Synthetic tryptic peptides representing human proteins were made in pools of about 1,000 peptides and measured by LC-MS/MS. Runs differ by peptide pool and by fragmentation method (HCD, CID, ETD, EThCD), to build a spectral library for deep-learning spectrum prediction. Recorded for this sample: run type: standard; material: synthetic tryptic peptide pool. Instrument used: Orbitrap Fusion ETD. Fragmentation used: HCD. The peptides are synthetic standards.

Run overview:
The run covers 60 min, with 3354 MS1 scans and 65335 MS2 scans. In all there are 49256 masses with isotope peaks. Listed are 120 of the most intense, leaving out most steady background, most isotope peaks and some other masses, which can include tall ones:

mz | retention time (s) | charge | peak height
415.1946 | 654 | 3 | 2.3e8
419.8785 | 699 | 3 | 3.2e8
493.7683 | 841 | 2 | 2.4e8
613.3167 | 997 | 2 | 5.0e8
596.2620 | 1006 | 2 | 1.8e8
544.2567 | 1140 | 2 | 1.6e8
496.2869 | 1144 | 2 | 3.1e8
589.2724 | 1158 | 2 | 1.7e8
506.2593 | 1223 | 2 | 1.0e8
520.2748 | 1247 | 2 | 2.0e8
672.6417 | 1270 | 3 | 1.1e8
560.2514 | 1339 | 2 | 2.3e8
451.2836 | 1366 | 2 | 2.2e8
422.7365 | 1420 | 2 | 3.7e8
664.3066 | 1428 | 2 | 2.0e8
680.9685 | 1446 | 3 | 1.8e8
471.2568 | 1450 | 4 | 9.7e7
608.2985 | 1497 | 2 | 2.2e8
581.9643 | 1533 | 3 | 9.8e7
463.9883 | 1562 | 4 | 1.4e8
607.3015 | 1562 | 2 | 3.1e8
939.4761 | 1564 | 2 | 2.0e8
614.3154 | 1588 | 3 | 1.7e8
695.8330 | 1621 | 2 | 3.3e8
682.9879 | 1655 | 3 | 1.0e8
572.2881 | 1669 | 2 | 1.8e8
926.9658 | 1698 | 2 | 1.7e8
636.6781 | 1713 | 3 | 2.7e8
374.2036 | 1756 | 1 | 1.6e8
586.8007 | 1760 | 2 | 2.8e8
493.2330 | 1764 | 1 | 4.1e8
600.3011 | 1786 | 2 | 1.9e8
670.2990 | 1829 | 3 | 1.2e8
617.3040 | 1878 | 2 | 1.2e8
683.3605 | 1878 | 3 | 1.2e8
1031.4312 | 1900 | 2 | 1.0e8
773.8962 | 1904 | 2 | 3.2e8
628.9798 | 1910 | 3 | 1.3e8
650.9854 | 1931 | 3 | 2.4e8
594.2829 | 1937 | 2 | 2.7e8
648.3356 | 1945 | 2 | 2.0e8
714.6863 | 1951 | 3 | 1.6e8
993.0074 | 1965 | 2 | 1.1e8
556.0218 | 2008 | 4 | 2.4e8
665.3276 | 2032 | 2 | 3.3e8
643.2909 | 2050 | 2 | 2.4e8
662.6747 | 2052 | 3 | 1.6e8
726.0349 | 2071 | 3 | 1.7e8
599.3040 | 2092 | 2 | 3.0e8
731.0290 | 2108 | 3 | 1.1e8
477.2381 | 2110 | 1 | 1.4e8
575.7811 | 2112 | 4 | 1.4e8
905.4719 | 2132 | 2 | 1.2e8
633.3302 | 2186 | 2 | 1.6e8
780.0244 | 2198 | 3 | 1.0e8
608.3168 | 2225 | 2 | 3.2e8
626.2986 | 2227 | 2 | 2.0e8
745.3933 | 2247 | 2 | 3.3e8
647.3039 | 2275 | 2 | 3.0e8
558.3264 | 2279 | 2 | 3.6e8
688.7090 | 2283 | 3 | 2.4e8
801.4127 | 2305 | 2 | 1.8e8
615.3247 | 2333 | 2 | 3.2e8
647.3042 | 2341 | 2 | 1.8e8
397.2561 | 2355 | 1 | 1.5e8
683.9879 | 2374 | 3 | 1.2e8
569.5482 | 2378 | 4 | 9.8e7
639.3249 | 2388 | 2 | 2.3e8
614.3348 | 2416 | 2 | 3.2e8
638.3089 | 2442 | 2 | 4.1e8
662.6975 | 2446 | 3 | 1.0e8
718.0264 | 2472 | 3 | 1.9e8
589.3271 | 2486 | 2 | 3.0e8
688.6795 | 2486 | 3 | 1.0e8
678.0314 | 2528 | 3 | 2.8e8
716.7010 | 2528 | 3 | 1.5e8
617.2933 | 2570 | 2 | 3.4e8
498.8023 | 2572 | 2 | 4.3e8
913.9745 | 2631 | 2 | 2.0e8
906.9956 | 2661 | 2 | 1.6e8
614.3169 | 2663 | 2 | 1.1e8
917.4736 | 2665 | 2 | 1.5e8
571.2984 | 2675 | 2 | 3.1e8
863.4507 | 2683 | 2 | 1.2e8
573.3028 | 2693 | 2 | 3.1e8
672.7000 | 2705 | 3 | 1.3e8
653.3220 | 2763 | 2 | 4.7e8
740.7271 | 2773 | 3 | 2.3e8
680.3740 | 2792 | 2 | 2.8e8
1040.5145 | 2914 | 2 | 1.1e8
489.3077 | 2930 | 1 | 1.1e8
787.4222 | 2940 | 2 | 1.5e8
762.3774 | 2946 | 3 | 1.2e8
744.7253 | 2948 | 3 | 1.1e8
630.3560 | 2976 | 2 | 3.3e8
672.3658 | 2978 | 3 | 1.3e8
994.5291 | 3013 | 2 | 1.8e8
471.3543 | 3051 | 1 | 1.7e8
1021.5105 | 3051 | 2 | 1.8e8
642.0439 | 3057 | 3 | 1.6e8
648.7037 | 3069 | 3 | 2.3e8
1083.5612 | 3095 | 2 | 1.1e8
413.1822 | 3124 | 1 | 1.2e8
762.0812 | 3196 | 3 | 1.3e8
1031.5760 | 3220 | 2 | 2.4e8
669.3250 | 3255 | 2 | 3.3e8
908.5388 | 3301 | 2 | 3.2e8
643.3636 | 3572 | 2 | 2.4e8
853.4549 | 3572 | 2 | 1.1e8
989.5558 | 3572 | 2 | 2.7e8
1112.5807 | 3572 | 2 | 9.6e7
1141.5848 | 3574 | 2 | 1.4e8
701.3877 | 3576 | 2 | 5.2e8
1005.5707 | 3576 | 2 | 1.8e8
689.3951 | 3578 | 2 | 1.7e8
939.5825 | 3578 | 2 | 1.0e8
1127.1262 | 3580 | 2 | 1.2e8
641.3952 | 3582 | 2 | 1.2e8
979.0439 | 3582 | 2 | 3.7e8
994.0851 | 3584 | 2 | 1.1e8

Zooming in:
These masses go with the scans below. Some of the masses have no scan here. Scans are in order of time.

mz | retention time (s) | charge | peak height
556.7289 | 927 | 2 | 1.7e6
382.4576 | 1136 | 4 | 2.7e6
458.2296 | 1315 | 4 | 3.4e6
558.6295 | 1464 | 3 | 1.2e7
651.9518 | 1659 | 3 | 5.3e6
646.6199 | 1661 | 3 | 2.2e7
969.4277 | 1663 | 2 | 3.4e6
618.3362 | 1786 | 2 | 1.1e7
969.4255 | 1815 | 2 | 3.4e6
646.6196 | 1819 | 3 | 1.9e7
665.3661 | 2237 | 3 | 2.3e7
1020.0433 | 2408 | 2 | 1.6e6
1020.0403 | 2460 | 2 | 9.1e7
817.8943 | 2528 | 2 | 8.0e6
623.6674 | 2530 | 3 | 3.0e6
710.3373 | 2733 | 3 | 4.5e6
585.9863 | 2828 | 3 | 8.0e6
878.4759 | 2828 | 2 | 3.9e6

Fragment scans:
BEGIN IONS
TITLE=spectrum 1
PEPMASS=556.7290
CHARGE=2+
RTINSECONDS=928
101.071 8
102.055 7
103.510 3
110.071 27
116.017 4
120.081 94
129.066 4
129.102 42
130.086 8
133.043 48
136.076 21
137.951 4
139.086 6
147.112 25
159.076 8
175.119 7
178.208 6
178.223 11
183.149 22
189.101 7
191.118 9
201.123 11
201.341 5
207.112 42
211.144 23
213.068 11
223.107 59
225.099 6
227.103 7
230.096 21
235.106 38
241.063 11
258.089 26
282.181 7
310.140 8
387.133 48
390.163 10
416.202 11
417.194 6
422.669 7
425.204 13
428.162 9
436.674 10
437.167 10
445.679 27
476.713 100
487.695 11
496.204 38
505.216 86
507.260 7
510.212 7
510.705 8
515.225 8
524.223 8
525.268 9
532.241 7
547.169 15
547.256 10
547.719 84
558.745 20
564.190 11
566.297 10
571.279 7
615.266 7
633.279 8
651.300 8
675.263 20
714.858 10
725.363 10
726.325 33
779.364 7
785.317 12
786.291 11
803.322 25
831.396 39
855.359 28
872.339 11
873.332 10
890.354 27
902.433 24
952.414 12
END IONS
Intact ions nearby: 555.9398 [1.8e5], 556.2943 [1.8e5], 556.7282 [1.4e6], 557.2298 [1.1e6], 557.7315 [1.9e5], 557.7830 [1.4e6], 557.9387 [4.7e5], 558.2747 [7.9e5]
Call: C[Carbamidomethyl]PEC[Carbamidomethyl]KQSFG - 99%
Fragment annotation:
* 476.713 = y(8)^2
* 120.081 = Imm-F
* 547.719 = prec-18^2
* 223.107 = y(2)
* 133.043 = a(1)
* 387.133 = b(3)
* 207.112 = internal-SF-28
* 235.106 = internal-SF
* 726.325 = y(6)
* 855.359 = y(7)
* 890.354 = b(7)
* 445.679 = b(7)^2
* 258.089 = b(2)
* 803.322 = b(6)
* 230.096 = a(2)
* 675.263 = b(5)
* 547.169 = b(4)
* 952.414 = y(8)
* 785.317 = b(6)-18
* 872.339 = b(7)-18
* 786.291 = b(6)-17
* 437.167 = b(7)-17^2
* 566.297 = y(5)
* 873.332 = b(7)-17
* 436.674 = b(7)-18^2
* 510.705 = b(8)-17^2
* 101.071 = Imm-Q
* 515.225 = internal-PEC[Carbamidomethyl]K
* 310.140 = y(3)
* 102.055 = Imm-E
* 227.103 = internal-PE
* 510.212 = b(8)-18^2
* 417.194 = internal-C[Carbamidomethyl]KQ

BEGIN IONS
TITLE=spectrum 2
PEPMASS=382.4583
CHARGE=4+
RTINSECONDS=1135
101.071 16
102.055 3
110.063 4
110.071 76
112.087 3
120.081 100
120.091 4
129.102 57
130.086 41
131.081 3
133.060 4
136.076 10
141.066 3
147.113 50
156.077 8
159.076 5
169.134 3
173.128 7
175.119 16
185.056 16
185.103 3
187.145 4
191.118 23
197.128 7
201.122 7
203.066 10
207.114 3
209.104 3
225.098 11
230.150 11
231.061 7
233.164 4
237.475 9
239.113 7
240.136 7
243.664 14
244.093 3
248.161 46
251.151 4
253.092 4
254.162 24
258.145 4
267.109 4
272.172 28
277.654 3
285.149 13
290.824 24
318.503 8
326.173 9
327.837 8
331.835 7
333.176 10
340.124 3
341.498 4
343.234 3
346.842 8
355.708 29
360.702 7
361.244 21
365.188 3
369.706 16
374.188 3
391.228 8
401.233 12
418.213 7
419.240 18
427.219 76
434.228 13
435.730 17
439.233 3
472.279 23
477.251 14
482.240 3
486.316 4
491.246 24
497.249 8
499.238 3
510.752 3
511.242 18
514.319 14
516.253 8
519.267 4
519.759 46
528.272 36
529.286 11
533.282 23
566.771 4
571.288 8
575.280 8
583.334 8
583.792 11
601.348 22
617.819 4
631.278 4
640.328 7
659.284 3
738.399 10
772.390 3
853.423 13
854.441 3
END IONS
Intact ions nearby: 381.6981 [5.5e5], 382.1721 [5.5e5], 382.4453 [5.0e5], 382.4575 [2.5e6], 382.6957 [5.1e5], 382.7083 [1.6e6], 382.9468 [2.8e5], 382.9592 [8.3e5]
Call: PRFLSHDQGQLTK - 99%
Fragment annotation:
* 120.081 = Imm-F
* 427.219 = b(7)^2
* 110.071 = Imm-H
* 129.102 = y(1)-18
* 147.113 = y(1)
* 519.759 = b(9)^2
* 248.161 = y(2)
* 130.086 = y(1)-17
* 254.162 = b(2)
* 491.246 = b(8)^2
* 472.279 = y(4)-17
* 601.348 = b(5)
* 361.244 = y(3)
* 511.242 = b(9)-17^2
* 369.706 = b(6)^2
* 101.071 = Imm-Q
* 477.251 = y(12)^3
* 514.319 = b(4)
* 853.423 = b(7)
* 285.149 = b(7)^3
* 401.233 = b(3)
* 230.150 = y(2)-18
* 225.098 = internal-SH
* 529.286 = y(5)-17
* 583.792 = b(10)^2
* 738.399 = b(6)
* 346.842 = b(9)^3
* 583.334 = b(5)-18
* 327.837 = b(8)^3
* 575.280 = b(10)-17^2
* 418.213 = b(7)-18^2
* 201.122 = b(3)^2
* 640.328 = b(11)^2
* 360.702 = b(6)-18^2
* 253.092 = internal-HD
* 486.316 = a(4)
* 244.093 = internal-DQ
* 343.234 = y(3)-18
* 772.390 = y(7)-17
* 482.240 = b(8)-18^2
* 112.087 = Imm-R-17
* 510.752 = b(9)-18^2
* 340.124 = internal-SHD

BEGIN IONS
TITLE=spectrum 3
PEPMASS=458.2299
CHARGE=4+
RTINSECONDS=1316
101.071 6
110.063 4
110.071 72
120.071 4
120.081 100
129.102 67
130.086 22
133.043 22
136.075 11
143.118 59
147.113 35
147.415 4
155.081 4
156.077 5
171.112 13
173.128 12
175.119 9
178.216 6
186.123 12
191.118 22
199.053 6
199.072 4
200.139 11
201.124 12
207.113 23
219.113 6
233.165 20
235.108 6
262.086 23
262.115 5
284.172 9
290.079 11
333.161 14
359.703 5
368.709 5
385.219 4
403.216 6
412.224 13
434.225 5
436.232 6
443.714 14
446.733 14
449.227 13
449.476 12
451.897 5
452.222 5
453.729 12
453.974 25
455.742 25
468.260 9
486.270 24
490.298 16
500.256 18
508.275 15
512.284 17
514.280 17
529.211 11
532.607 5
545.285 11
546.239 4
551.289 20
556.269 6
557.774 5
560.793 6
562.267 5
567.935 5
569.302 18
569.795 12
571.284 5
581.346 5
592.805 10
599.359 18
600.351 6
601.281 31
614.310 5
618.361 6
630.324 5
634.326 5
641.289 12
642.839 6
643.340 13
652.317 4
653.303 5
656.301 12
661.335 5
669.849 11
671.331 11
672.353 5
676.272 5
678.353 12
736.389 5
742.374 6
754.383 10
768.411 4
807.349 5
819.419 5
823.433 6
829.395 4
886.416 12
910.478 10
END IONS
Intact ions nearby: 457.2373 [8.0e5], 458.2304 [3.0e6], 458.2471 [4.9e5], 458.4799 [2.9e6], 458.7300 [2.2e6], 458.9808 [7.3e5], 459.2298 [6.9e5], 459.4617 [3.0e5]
Call: EC[Carbamidomethyl]GKAFNISSHLTTHK - 50%; else EC[Carbamidomethyl]GKAFNLSSHLTTHK - 50%
These differ only by I and L, which have the same mass.
Fragment annotation, assuming the first:
* 120.081 = Imm-F
* 110.071 = Imm-H
* 129.102 = y(1)-18
* 147.113 = y(1)
* 455.742 = y(8)^2
* 453.974 = prec-17^4
* 486.270 = y(4)
* 262.086 = a(2)
* 191.118 = internal-AF-28
* 130.086 = y(1)-17
* 133.043 = Imm-C(cam)
* 599.359 = y(5)
* 569.302 = y(10)^2
* 512.284 = y(9)^2
* 514.280 = y(14)^3
* 333.161 = internal-AFN
* 446.733 = y(8)-18^2
* 412.224 = y(7)^2
* 173.128 = internal-IS-28
* 453.729 = prec-18^4
* 186.123 = internal-GK
* 569.795 = y(10)^2 isotope
* 201.124 = internal-IS
* 678.353 = y(12)^2
* 200.139 = internal-KA
* 529.211 = b(5)-17
* 290.079 = b(2)
* 669.849 = y(12)-17^2
* 910.478 = y(8)
* 284.172 = y(2)
* 468.260 = y(4)-18
* 403.216 = y(7)-18^2
* 823.433 = y(7)
* 642.839 = y(11)^2
* 560.793 = y(10)-17^2
* 219.113 = internal-AF
* 581.346 = y(5)-18
* 262.115 = internal-FN
* 368.709 = y(6)^2
* 359.703 = y(6)-18^2
* 676.272 = b(6)-17
* 634.326 = y(11)-17^2
* 807.349 = b(7)
* 385.219 = y(3)
* 546.239 = b(5)

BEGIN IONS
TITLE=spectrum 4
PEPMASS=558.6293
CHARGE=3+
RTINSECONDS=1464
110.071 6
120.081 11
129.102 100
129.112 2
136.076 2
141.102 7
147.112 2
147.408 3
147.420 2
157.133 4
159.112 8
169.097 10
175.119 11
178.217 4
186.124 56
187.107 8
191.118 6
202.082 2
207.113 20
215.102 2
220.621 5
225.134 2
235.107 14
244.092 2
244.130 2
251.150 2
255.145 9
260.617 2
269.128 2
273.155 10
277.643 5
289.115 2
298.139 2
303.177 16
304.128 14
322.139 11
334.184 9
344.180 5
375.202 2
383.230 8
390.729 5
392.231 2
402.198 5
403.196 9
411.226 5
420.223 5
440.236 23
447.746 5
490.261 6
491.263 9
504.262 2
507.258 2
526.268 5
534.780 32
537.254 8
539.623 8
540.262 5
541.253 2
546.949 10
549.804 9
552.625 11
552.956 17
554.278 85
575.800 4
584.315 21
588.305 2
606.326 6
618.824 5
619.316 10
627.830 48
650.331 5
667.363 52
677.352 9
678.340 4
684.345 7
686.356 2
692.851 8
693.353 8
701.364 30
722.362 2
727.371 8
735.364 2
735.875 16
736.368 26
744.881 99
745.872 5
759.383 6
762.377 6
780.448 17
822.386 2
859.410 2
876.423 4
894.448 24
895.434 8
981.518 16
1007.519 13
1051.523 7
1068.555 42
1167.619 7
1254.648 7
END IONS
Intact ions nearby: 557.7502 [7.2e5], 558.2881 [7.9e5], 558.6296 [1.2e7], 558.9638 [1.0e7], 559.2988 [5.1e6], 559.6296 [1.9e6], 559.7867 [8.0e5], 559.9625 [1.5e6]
Call: GKSFSVSSNLINHQR - 99%
Fragment annotation:
* 744.881 = y(13)^2
* 554.278 = y(4)
* 186.124 = b(2)
* 667.363 = y(5)
* 627.830 = y(11)^2
* 1068.555 = y(9)
* 534.780 = y(9)^2
* 701.364 = y(12)^2
* 736.368 = y(13)-17^2
* 440.236 = y(3)
* 584.315 = y(10)^2
* 207.113 = internal-SF-28
* 780.448 = y(6)
* 552.956 = prec-17^3
* 735.875 = y(13)-18^2
* 981.518 = y(8)
* 303.177 = y(2)
* 235.107 = internal-SF
* 304.128 = internal-SFS-18
* 1007.519 = b(10)
* 552.625 = prec-18^3
* 120.081 = Imm-F
* 322.139 = internal-SFS
* 175.119 = y(1)
* 273.155 = b(3)
* 169.097 = b(2)-17
* 619.316 = y(11)-17^2
* 403.196 = b(4)-17
* 491.263 = y(8)^2
* 334.184 = y(5)^2
* 677.352 = b(13)-18^2
* 255.145 = b(3)-18
* 537.254 = y(4)-17
* 693.353 = b(7)
* 187.107 = internal-SV
* 539.623 = y(14)^3
* 692.851 = y(12)-17^2
* 159.112 = internal-SV-28
* 1254.648 = y(11)
* 1051.523 = y(9)-17
* 1167.619 = y(10)
* 110.071 = Imm-H
* 606.326 = b(6)
* 762.377 = b(8)-18
* 526.268 = y(9)-17^2
* 420.223 = b(4)
* 447.746 = y(7)^2
* 277.643 = y(4)^2
* 618.824 = y(11)-18^2
* 220.621 = y(3)^2
* 402.198 = internal-SSNL
* 650.331 = y(5)-17
* 390.729 = y(6)^2
* 575.800 = y(10)-17^2
* 876.423 = b(9)-18
* 686.356 = b(13)^2
* 507.258 = b(5)
* 202.082 = internal-SN
* 392.231 = a(4)
* 269.128 = y(4)-17^2
* 289.115 = internal-SSN
* 504.262 = b(10)^2
* 129.112 = Imm-R

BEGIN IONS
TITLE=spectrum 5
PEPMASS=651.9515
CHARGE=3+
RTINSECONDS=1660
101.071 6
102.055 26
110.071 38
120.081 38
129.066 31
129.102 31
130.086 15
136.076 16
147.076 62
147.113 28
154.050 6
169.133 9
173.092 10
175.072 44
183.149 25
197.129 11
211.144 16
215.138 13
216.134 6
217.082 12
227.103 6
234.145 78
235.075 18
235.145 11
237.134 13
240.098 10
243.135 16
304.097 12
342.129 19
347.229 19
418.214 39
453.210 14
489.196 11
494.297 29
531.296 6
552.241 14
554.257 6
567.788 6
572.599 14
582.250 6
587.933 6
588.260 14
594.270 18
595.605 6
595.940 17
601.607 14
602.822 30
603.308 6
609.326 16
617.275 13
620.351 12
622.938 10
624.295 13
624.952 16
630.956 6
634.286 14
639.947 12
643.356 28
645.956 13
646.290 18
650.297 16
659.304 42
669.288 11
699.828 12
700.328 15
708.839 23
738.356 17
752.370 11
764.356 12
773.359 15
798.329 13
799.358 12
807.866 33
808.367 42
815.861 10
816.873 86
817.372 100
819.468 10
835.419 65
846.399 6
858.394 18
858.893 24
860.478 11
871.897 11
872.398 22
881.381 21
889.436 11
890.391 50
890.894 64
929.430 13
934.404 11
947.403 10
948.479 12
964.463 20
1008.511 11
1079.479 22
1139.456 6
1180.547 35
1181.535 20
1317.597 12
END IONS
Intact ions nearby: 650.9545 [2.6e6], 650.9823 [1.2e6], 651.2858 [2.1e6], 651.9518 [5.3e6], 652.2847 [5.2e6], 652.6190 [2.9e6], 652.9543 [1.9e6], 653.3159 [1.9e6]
Call: SSM[Oxidation]SEVHTDEPEDFISK - 99%
Fragment annotation:
* 817.372 = y(14)^2 isotope
* 816.873 = y(14)^2
* 234.145 = y(2)
* 835.419 = y(7)
* 890.894 = y(15)^2 isotope
* 147.076 = a(2)
* 890.391 = y(15)^2
* 175.072 = b(2)
* 659.304 = y(11)^2
* 808.367 = y(14)-17^2
* 418.214 = y(7)^2
* 110.071 = Imm-H
* 120.081 = Imm-F
* 1180.547 = y(10)
* 807.866 = y(14)-18^2
* 129.102 = y(1)-18
* 494.297 = y(4)
* 147.113 = y(1)
* 102.055 = Imm-E
* 858.893 = y(15)-64^2 isotope
* 708.839 = y(12)^2
* 881.381 = y(15)-18^2
* 964.463 = y(8)
* 1181.535 = y(10) isotope
* 342.129 = internal-DEP
* 347.229 = y(3)
* 235.075 = internal-SM[Oxidation]
* 858.394 = y(15)-64^2
* 609.326 = y(5)
* 650.297 = y(11)-18^2
* 700.328 = y(12)-17^2
* 773.359 = y(13)^2
* 130.086 = y(1)-17
* 453.210 = internal-SEVH
* 237.134 = internal-VH
* 764.356 = y(13)-18^2
* 217.082 = internal-SE
* 699.828 = y(12)-18^2
* 304.097 = b(3)-18
* 1317.597 = y(11)
* 235.145 = y(2) isotope
* 489.196 = internal-PEDF
* 622.938 = y(16)^3
* 227.103 = internal-EP
* 216.134 = y(2)-18

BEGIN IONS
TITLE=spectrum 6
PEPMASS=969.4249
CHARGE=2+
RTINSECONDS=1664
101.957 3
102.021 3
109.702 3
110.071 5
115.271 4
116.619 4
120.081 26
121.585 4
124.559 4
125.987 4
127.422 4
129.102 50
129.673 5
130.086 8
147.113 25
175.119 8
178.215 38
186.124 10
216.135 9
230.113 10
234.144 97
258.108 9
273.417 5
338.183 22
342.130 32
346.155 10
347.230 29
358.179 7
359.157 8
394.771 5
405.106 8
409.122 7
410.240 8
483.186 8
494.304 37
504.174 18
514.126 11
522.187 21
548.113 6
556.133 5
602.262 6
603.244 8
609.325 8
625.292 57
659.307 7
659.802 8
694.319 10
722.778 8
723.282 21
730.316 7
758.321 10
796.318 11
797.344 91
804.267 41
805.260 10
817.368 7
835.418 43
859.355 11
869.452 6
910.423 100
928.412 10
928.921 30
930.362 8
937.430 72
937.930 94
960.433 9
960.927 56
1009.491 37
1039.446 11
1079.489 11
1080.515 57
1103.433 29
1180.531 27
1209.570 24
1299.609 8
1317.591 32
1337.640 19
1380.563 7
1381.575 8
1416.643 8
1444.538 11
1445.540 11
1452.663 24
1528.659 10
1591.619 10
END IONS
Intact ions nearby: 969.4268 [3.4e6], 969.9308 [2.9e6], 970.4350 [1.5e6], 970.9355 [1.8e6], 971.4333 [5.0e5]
Compared with scan 5, this peptide measures about 16.00 Da lighter. Recurring here: that scan's y(2), y(3), y(4), y(5), y(7), y(10), y(11) and y(11)^2.
Call: SSMSEVHTDEPEDFISK - 99%
Fragment annotation:
* 234.144 = y(2)
* 960.927 = prec-17^2
* 129.102 = y(1)-18
* 835.418 = y(7)
* 494.304 = y(4)
* 342.130 = internal-DEP
* 1317.591 = y(11)
* 1103.433 = b(10)
* 347.230 = y(3)
* 1180.531 = y(10)
* 120.081 = Imm-F
* 147.113 = y(1)
* 338.183 = internal-VHT
* 522.187 = b(5)
* 504.174 = b(5)-18
* 1445.540 = b(13) isotope
* 859.355 = b(8)
* 1079.489 = y(9)
* 1444.538 = b(13)
* 796.318 = b(14)^2
* 758.321 = b(7)
* 1528.659 = y(13)-17
* 1591.619 = b(14)
* 216.135 = y(2)-18
* 960.433 = prec-18^2
* 1416.643 = y(12)
* 609.325 = y(5)
* 603.244 = b(6)-18
* 130.086 = y(1)-17
* 483.186 = internal-HTDE
* 722.778 = b(13)^2
* 659.802 = y(11)^2 isotope
* 659.307 = y(11)^2
* 730.316 = a(7)
* 110.071 = Imm-H

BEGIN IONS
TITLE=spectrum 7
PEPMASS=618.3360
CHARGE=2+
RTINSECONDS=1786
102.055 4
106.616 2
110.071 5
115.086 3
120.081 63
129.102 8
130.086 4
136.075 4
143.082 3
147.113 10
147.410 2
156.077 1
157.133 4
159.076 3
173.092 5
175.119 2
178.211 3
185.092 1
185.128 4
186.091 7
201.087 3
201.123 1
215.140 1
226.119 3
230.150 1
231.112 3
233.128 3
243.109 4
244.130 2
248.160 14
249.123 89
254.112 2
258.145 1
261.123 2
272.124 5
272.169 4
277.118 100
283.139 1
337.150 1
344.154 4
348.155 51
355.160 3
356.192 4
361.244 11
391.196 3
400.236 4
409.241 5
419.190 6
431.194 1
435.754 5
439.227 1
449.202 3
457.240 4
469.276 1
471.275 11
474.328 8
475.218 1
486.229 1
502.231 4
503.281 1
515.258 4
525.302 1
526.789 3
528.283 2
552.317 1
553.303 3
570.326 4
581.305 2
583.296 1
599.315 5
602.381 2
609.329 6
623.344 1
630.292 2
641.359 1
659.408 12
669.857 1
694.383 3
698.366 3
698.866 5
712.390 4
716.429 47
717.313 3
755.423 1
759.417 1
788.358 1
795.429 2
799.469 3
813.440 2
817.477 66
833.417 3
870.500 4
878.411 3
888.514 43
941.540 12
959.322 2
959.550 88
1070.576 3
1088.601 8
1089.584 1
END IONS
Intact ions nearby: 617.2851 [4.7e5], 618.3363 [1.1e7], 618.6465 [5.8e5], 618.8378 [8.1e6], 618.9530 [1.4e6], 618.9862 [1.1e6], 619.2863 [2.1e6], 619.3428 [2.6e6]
Call: FEAATGGQLLTK - 99%
Fragment annotation:
* 277.118 = b(2)
* 249.123 = a(2)
* 959.550 = y(10)
* 817.477 = y(8)
* 120.081 = Imm-F
* 348.155 = b(3)
* 716.429 = y(7)
* 888.514 = y(9)
* 248.160 = y(2)
* 659.408 = y(6)
* 941.540 = y(10)-18
* 471.275 = y(10)-18^2
* 361.244 = y(3)
* 147.113 = y(1)
* 129.102 = y(1)-18
* 474.328 = y(4)
* 1088.601 = y(11)
* 186.091 = internal-GQ
* 419.190 = b(4)
* 609.329 = prec-18^2
* 435.754 = y(9)-18^2
* 173.092 = internal-AT
* 272.124 = internal-EAA
* 409.241 = y(8)^2
* 102.055 = Imm-E
* 870.500 = y(9)-18
* 130.086 = y(1)-17
* 356.192 = internal-GGQL
* 400.236 = y(8)-18^2
* 502.231 = b(5)-18
* 243.109 = internal-GGQ
* 344.154 = internal-TGGQ
* 391.196 = a(4)
* 1070.576 = y(11)-18
* 799.469 = y(8)-18
* 201.087 = internal-EA
* 226.119 = internal-AAT-18
* 159.076 = internal-TG
* 143.082 = internal-AA
* 115.086 = internal-AA-28
* 602.381 = y(5)
* 244.130 = internal-AAT
* 254.112 = internal-EAA-18
* 215.140 = internal-LT
* 230.150 = y(2)-18

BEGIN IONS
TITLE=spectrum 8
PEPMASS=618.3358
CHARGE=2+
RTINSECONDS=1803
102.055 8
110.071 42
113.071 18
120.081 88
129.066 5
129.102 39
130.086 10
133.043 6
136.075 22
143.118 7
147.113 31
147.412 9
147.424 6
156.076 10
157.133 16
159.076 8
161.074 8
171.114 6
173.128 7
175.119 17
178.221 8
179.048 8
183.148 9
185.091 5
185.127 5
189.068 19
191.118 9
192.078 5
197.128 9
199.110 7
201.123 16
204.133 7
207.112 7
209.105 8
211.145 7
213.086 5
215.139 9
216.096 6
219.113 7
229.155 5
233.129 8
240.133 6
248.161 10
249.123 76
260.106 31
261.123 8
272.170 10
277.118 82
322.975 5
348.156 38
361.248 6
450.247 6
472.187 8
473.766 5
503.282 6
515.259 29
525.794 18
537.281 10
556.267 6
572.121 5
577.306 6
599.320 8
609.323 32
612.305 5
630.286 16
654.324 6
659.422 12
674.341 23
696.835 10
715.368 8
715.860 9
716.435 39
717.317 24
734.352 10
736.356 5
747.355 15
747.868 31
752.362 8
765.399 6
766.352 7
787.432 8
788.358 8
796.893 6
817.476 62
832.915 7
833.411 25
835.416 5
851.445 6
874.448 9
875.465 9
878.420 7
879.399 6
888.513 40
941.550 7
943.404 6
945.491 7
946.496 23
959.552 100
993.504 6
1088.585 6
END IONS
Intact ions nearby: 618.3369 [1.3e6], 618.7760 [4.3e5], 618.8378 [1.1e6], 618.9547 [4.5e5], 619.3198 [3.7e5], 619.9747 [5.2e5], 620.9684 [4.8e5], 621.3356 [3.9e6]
Same precursor as scan 7 and at about the same time. Recurring here: scan 7's y(1), y(2), y(3), y(7), y(8), y(9), y(10) and y(11).
Call: FEAATGGQLLTK - 99%
Fragment annotation:
* 959.552 = y(10)
* 120.081 = Imm-F
* 277.118 = b(2)
* 249.123 = a(2)
* 817.476 = y(8)
* 888.513 = y(9)
* 716.435 = y(7)
* 129.102 = y(1)-18
* 348.156 = b(3)
* 609.323 = prec-18^2
* 147.113 = y(1)
* 248.161 = y(2)
* 130.086 = y(1)-17
* 215.139 = internal-LT
* 197.128 = internal-LT-18
* 159.076 = internal-TG
* 102.055 = Imm-E
* 941.550 = y(10)-18
* 1088.585 = y(11)
* 216.096 = internal-TGG
* 361.248 = y(3)

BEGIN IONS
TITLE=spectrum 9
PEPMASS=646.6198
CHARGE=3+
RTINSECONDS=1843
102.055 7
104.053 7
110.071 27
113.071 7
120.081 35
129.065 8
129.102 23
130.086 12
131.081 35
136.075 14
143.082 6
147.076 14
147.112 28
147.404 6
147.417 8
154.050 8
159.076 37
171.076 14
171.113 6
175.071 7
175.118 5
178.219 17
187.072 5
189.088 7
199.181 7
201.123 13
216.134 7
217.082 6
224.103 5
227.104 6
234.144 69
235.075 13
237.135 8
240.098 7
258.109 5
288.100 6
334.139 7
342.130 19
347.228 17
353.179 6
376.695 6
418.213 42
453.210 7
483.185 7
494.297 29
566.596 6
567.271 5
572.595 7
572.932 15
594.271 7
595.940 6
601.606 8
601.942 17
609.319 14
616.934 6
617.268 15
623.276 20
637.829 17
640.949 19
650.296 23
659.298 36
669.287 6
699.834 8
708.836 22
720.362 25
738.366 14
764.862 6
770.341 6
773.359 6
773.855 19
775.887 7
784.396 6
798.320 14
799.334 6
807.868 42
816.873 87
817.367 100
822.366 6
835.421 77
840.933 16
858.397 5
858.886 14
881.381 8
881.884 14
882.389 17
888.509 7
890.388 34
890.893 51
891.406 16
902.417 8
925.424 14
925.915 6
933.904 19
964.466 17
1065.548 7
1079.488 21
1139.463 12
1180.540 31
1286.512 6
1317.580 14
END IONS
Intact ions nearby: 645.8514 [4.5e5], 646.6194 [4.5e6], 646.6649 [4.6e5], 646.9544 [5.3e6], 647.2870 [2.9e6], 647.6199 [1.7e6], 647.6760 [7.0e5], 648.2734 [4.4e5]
The same neutral mass as scan 6, at another charge, but 3 min later. Recurring here: scan 6's y(3), y(4), y(5), y(7), y(9), y(10), y(11) and y(11)^2.
Call: SSMSEVHTDEPEDFISK - 99%
Fragment annotation:
* 817.367 = y(14)^2 isotope
* 816.873 = y(14)^2
* 835.421 = y(7)
* 234.144 = y(2)
* 807.868 = y(14)-18^2
* 418.213 = y(7)^2
* 659.298 = y(11)^2
* 120.081 = Imm-F
* 1180.540 = y(10)
* 494.297 = y(4)
* 147.112 = y(1)
* 110.071 = Imm-H
* 720.362 = y(6)-18
* 650.296 = y(11)-18^2
* 129.102 = y(1)-18
* 708.836 = y(12)^2
* 1079.488 = y(9)
* 342.130 = internal-DEP
* 640.949 = prec-17^3
* 882.389 = y(15)^2
* 964.466 = y(8)
* 347.228 = y(3)
* 738.366 = y(6)
* 609.319 = y(5)
* 1317.580 = y(11)
* 147.076 = a(2)
* 201.123 = internal-IS
* 130.086 = y(1)-17
* 699.834 = y(12)-18^2
* 237.135 = internal-VH
* 453.210 = internal-SEVH
* 175.071 = b(2)
* 104.053 = Imm-M
* 483.185 = internal-HTDE
* 216.134 = y(2)-18
* 189.088 = internal-SE-28
* 102.055 = Imm-E
* 288.100 = b(3)-18
* 773.359 = y(13)^2
* 925.915 = y(16)^2
* 217.082 = internal-SE
* 227.104 = internal-EP

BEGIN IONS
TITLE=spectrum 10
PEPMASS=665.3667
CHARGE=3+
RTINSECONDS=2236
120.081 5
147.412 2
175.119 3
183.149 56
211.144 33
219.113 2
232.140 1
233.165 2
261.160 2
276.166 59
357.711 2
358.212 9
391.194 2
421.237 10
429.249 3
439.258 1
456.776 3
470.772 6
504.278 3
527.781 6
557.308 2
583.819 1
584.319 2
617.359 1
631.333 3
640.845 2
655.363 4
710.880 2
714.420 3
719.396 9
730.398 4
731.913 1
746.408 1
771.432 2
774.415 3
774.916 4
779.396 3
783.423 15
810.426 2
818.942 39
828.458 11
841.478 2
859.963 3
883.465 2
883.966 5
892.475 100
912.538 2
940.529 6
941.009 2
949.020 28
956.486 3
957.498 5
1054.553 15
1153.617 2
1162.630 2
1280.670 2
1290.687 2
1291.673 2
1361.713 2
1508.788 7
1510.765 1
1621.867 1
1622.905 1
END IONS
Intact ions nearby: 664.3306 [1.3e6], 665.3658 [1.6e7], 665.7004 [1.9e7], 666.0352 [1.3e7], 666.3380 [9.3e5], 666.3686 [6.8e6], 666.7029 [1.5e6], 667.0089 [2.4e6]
Call: PLFAQQRVPEGGPLLDTR - 99%
Fragment annotation:
* 892.475 = y(16)^2
* 276.166 = y(2)
* 183.149 = a(2)
* 818.942 = y(15)^2
* 211.144 = b(2)
* 949.020 = y(17)^2
* 1054.553 = y(10)
* 783.423 = y(14)^2
* 828.458 = y(8)
* 421.237 = b(7)^2
* 358.212 = b(3)
* 719.396 = y(13)^2
* 940.529 = b(8)
* 470.772 = b(8)^2
* 527.781 = y(10)^2
* 883.966 = y(16)-17^2
* 120.081 = Imm-F
* 957.498 = y(9)
* 774.916 = y(14)-17^2
* 655.363 = y(12)^2
* 429.249 = b(4)
* 859.963 = b(16)^2
* 175.119 = y(1)
* 714.420 = y(6)
* 774.415 = y(14)-18^2
* 504.278 = y(4)
* 912.538 = a(8)
* 883.465 = y(16)-18^2
* 584.319 = b(10)^2 isotope
* 771.432 = y(7)
* 710.880 = y(13)-17^2
* 357.711 = y(6)^2
* 391.194 = y(3)
* 261.160 = internal-LF
* 640.845 = b(12)^2
* 233.165 = internal-LF-28
* 1153.617 = y(11)
* 1280.670 = b(12)
* 557.308 = b(5)
* 219.113 = internal-FA
* 583.819 = b(10)^2
* 617.359 = y(5)
* 439.258 = internal-PLLD

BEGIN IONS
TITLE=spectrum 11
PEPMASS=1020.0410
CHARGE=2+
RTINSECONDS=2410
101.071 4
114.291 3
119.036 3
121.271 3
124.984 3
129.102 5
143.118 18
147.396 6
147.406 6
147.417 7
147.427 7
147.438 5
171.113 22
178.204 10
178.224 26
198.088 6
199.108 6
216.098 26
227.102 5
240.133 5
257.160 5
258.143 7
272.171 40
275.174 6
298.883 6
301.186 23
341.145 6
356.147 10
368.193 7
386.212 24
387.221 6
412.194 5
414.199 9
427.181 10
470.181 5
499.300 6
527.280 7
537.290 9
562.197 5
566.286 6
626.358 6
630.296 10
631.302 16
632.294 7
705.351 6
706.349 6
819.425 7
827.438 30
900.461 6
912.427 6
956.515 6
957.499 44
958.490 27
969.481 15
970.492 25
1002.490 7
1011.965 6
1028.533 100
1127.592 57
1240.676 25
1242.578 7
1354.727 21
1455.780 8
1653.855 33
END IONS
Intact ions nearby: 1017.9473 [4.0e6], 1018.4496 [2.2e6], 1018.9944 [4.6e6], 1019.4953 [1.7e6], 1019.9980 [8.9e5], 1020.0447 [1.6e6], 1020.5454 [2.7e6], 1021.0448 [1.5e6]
Call: GLSQPTTNLVAGC[Carbamidomethyl]LQLNPR - 99%
Fragment annotation:
* 1028.533 = y(9)
* 1127.592 = y(10)
* 957.499 = y(8)
* 272.171 = y(2)
* 1653.855 = b(16)
* 827.438 = y(15)^2
* 958.490 = y(8) isotope
* 216.098 = internal-SQ
* 1240.676 = y(11)
* 386.212 = b(4)
* 171.113 = b(2)
* 1354.727 = y(12)
* 143.118 = a(2)
* 414.199 = internal-SQPT
* 1455.780 = y(13)
* 368.193 = b(4)-18
* 258.143 = b(3)
* 527.280 = internal-PTTNL
* 387.221 = b(4) isotope
* 499.300 = y(4)
* 626.358 = internal-PTTNLV
* 900.461 = y(7)
* 199.108 = internal-PT
* 566.286 = b(6)-18
* 198.088 = internal-SQ-18
* 240.133 = b(3)-18
* 101.071 = Imm-Q

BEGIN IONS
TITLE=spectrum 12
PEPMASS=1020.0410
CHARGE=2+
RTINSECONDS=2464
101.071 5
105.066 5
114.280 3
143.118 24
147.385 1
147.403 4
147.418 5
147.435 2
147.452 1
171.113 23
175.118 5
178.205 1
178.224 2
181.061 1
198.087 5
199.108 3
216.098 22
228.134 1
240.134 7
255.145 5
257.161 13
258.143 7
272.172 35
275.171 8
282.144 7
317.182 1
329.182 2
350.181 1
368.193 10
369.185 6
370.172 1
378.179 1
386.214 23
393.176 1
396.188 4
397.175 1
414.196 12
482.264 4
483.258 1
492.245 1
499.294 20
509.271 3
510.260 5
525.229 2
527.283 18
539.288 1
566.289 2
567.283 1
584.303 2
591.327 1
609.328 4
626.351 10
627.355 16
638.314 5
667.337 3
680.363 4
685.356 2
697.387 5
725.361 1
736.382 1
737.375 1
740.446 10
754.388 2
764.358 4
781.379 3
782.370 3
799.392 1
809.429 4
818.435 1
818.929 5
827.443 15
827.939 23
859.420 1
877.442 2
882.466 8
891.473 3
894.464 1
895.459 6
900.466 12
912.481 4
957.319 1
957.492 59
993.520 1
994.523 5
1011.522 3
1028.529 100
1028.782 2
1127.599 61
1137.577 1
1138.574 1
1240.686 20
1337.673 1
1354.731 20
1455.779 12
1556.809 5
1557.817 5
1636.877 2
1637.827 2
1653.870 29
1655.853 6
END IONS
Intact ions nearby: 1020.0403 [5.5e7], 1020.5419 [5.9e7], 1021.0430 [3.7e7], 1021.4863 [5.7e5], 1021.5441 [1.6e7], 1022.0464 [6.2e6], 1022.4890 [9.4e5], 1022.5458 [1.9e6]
The same precursor as scan 11. Shared peaks include scan 11's y(7), y(8), y(9), y(10), y(11), y(12), y(13) and y(15)^2.
Call: GLSQPTTNLVAGC[Carbamidomethyl]LQLNPR - 99%
Fragment annotation:
* 1028.529 = y(9)
* 1127.599 = y(10)
* 957.492 = y(8)
* 272.172 = y(2)
* 1653.870 = b(16)
* 143.118 = a(2)
* 171.113 = b(2)
* 827.939 = y(15)^2 isotope
* 216.098 = internal-SQ
* 1354.731 = y(12)
* 499.294 = y(4)
* 1240.686 = y(11)
* 527.283 = internal-PTTNL
* 627.355 = y(5)
* 827.443 = y(15)^2
* 900.466 = y(7)
* 1455.779 = y(13)
* 414.196 = internal-SQPT
* 368.193 = b(4)-18
* 626.351 = internal-PTTNLV
* 740.446 = y(6)
* 882.466 = y(16)-18^2
* 258.143 = b(3)
* 240.134 = b(3)-18
* 895.459 = b(9)-17
* 369.185 = b(4)-17
* 175.118 = y(1)
* 1557.817 = y(14) isotope
* 818.929 = y(15)-17^2
* 198.087 = internal-SQ-18
* 255.145 = y(2)-17
* 101.071 = Imm-Q
* 1556.809 = y(14)
* 994.523 = b(10)-17
* 482.264 = y(4)-17
* 912.481 = b(9)
* 199.108 = internal-PT
* 782.370 = b(8)-17
* 891.473 = y(16)^2
* 667.337 = b(7)-18
* 781.379 = b(8)-18
* 566.289 = b(6)-18
* 584.303 = b(6)
* 329.182 = internal-LSQ
* 685.356 = b(7)
* 228.134 = internal-NL
* 894.464 = b(9)-18
* 567.283 = b(6)-17
* 993.520 = b(10)-18
* 799.392 = b(8)
* 483.258 = b(5)
* 818.435 = y(15)-18^2
* 1337.673 = y(12)-17

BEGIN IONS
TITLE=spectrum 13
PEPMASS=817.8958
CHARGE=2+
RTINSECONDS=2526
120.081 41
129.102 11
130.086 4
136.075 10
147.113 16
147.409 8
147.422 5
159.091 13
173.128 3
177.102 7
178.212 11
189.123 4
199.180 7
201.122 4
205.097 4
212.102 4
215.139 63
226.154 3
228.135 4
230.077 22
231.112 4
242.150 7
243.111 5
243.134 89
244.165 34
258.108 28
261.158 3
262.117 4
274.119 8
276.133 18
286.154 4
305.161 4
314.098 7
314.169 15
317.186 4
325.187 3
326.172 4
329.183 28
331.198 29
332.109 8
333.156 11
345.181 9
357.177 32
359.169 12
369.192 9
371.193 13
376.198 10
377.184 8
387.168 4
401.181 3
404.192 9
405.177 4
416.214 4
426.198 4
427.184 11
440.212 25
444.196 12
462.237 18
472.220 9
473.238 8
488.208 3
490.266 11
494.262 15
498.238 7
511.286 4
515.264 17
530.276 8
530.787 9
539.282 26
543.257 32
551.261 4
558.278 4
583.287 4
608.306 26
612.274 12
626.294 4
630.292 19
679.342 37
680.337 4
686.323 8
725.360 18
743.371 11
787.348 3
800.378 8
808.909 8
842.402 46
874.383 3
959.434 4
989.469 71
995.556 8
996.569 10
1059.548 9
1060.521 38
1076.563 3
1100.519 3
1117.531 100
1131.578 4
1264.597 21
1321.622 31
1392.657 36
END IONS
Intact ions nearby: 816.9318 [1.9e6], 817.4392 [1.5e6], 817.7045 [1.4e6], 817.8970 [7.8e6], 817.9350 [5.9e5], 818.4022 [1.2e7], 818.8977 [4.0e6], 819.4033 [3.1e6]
Call: LEAGFGAFYANYSPK - 99%
Fragment annotation:
* 1117.531 = y(10)
* 243.134 = b(2)
* 989.469 = y(8)
* 215.139 = a(2)
* 842.402 = y(7)
* 120.081 = Imm-F
* 1060.521 = y(9)
* 679.342 = y(6)
* 1392.657 = y(13)
* 244.165 = y(2)
* 1321.622 = y(12)
* 331.198 = y(3)
* 258.108 = internal-EAG
* 608.306 = y(5)
* 1264.597 = y(11)
* 276.133 = internal-AGF
* 147.113 = y(1)
* 494.262 = y(4)
* 314.169 = b(3)
* 371.193 = b(4)
* 129.102 = y(1)-18
* 333.156 = internal-AGFG
* 136.075 = Imm-Y
* 177.102 = internal-GF-28
* 262.117 = internal-GFG
* 680.337 = y(6) isotope
* 205.097 = internal-GF
* 130.086 = y(1)-17
* 405.177 = internal-EAGF
* 1100.519 = y(10)-17
* 226.154 = y(2)-18

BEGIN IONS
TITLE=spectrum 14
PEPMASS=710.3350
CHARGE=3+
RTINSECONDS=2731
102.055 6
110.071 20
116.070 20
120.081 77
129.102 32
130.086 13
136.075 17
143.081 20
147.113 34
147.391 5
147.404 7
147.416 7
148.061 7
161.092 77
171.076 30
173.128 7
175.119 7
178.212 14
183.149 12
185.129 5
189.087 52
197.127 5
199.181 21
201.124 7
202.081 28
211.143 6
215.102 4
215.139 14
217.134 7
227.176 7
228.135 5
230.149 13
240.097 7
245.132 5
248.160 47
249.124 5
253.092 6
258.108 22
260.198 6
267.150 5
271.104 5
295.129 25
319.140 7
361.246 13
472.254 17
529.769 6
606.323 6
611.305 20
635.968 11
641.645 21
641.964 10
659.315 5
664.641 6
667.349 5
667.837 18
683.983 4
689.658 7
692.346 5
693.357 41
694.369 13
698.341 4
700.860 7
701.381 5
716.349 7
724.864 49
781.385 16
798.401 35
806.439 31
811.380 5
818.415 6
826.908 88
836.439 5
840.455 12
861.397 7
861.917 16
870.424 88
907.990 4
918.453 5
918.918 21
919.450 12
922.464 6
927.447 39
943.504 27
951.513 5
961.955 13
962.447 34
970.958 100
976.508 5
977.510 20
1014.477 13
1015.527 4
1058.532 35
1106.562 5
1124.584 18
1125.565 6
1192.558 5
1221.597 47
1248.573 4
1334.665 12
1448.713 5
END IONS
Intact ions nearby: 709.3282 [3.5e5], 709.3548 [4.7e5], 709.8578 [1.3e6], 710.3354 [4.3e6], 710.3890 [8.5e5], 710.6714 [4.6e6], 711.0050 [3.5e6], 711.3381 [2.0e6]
Call: TSSNSGFNLYDHLSNMLTK - 99%
Fragment annotation:
* 970.958 = y(17)^2
* 870.424 = y(15)^2
* 826.908 = y(14)^2
* 120.081 = Imm-F
* 161.092 = a(2)
* 189.087 = b(2)
* 724.864 = y(12)^2
* 1221.597 = y(10)
* 248.160 = y(2)
* 693.357 = y(6)
* 927.447 = y(16)^2
* 1058.532 = y(9)
* 798.401 = y(13)^2
* 147.113 = y(1)
* 962.447 = y(17)-17^2
* 129.102 = y(1)-18
* 806.439 = y(7)
* 171.076 = b(2)-18
* 202.081 = internal-SN
* 943.504 = y(8)
* 258.108 = b(3)-18
* 116.070 = y(2)-17^2
* 611.305 = y(10)^2
* 110.071 = Imm-H
* 667.837 = y(11)^2
* 136.075 = Imm-Y
* 472.254 = y(8)^2
* 861.917 = y(15)-17^2
* 215.139 = internal-LT
* 1014.477 = y(18)^2
* 130.086 = y(1)-17
* 361.246 = y(3)
* 230.149 = y(2)-18
* 961.955 = y(17)-18^2
* 694.369 = y(6) isotope
* 1334.665 = y(11)
* 173.128 = internal-LS-28
* 201.124 = internal-LS
* 319.140 = internal-GFN
* 217.134 = internal-ML-28
* 716.349 = y(12)-17^2
* 606.323 = y(5)
* 529.769 = y(9)^2
* 253.092 = internal-DH
* 1448.713 = y(12)
* 245.132 = internal-ML
* 228.135 = internal-NL
* 197.127 = internal-LT-18
* 918.453 = y(16)-18^2

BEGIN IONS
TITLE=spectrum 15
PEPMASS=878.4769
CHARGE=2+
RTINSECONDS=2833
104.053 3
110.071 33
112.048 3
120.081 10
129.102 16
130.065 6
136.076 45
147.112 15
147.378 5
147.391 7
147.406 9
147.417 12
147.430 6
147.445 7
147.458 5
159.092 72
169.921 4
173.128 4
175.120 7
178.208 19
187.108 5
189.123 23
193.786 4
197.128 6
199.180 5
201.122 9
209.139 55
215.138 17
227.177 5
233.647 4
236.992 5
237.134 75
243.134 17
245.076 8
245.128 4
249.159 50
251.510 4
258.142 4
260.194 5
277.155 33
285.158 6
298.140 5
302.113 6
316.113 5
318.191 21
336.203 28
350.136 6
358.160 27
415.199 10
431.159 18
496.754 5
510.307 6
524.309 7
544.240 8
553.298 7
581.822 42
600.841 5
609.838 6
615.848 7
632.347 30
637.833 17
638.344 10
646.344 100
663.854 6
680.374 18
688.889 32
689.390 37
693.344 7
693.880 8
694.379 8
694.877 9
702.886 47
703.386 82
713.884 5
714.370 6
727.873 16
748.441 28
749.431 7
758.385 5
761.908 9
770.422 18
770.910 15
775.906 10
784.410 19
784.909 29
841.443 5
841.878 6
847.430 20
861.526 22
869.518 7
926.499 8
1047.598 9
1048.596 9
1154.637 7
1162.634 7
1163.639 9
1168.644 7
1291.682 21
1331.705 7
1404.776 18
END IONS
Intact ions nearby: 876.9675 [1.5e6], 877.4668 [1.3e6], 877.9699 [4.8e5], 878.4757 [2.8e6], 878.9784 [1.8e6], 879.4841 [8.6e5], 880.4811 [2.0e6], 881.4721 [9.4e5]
Call: HVVKNGLLWDELYIG - 99%
Fragment annotation:
* 646.344 = b(11)^2
* 237.134 = b(2)
* 159.092 = Imm-W
* 209.139 = a(2)
* 249.159 = internal-LY-28
* 702.886 = b(12)^2
* 136.076 = Imm-Y
* 581.822 = b(10)^2
* 277.155 = internal-LY
* 110.071 = Imm-H
* 784.909 = b(13)^2 isotope
* 748.441 = b(7)
* 336.203 = b(3)
* 358.160 = internal-DEL
* 189.123 = y(2)
* 861.526 = b(8)
* 318.191 = b(3)-18
* 1291.682 = b(11)
* 784.410 = b(13)^2
* 431.159 = internal-WDE
* 1404.776 = b(12)
* 243.134 = internal-EL
* 637.833 = b(11)-17^2
* 215.138 = internal-EL-28
* 638.344 = b(11)-17^2 isotope
* 775.906 = b(13)-17^2
* 415.199 = internal-LWD
* 1048.596 = b(9) isotope
* 1163.639 = b(10) isotope
* 694.877 = b(12)-17^2 isotope
* 1047.598 = b(9)
* 693.880 = b(12)-18^2
* 694.379 = b(12)-17^2
* 544.240 = internal-LWDE
* 245.076 = internal-DE
* 524.309 = b(9)^2
* 1162.634 = b(10)
* 302.113 = internal-WD
* 285.158 = internal-NGL
* 227.177 = internal-LL
* 199.180 = internal-LL-28

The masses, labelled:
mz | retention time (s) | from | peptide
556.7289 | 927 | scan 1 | C[Carbamidomethyl]PEC[Carbamidomethyl]KQSFG
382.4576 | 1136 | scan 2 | PRFLSHDQGQLTK
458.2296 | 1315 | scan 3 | EC[Carbamidomethyl]GKAFNISSHLTTHK (I or L uncertain)
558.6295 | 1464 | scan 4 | GKSFSVSSNLINHQR
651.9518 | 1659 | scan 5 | SSM[Oxidation]SEVHTDEPEDFISK
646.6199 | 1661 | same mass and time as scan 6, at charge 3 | SSMSEVHTDEPEDFISK
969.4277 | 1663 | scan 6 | SSMSEVHTDEPEDFISK
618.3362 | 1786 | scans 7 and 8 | FEAATGGQLLTK
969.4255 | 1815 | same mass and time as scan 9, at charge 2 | SSMSEVHTDEPEDFISK
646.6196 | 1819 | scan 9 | SSMSEVHTDEPEDFISK
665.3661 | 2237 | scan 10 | PLFAQQRVPEGGPLLDTR
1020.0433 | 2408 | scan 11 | GLSQPTTNLVAGC[Carbamidomethyl]LQLNPR
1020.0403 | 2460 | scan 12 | GLSQPTTNLVAGC[Carbamidomethyl]LQLNPR
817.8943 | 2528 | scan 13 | LEAGFGAFYANYSPK
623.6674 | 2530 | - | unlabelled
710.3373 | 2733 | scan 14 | TSSNSGFNLYDHLSNMLTK
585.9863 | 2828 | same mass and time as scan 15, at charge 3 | HVVKNGLLWDELYIG
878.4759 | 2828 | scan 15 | HVVKNGLLWDELYIG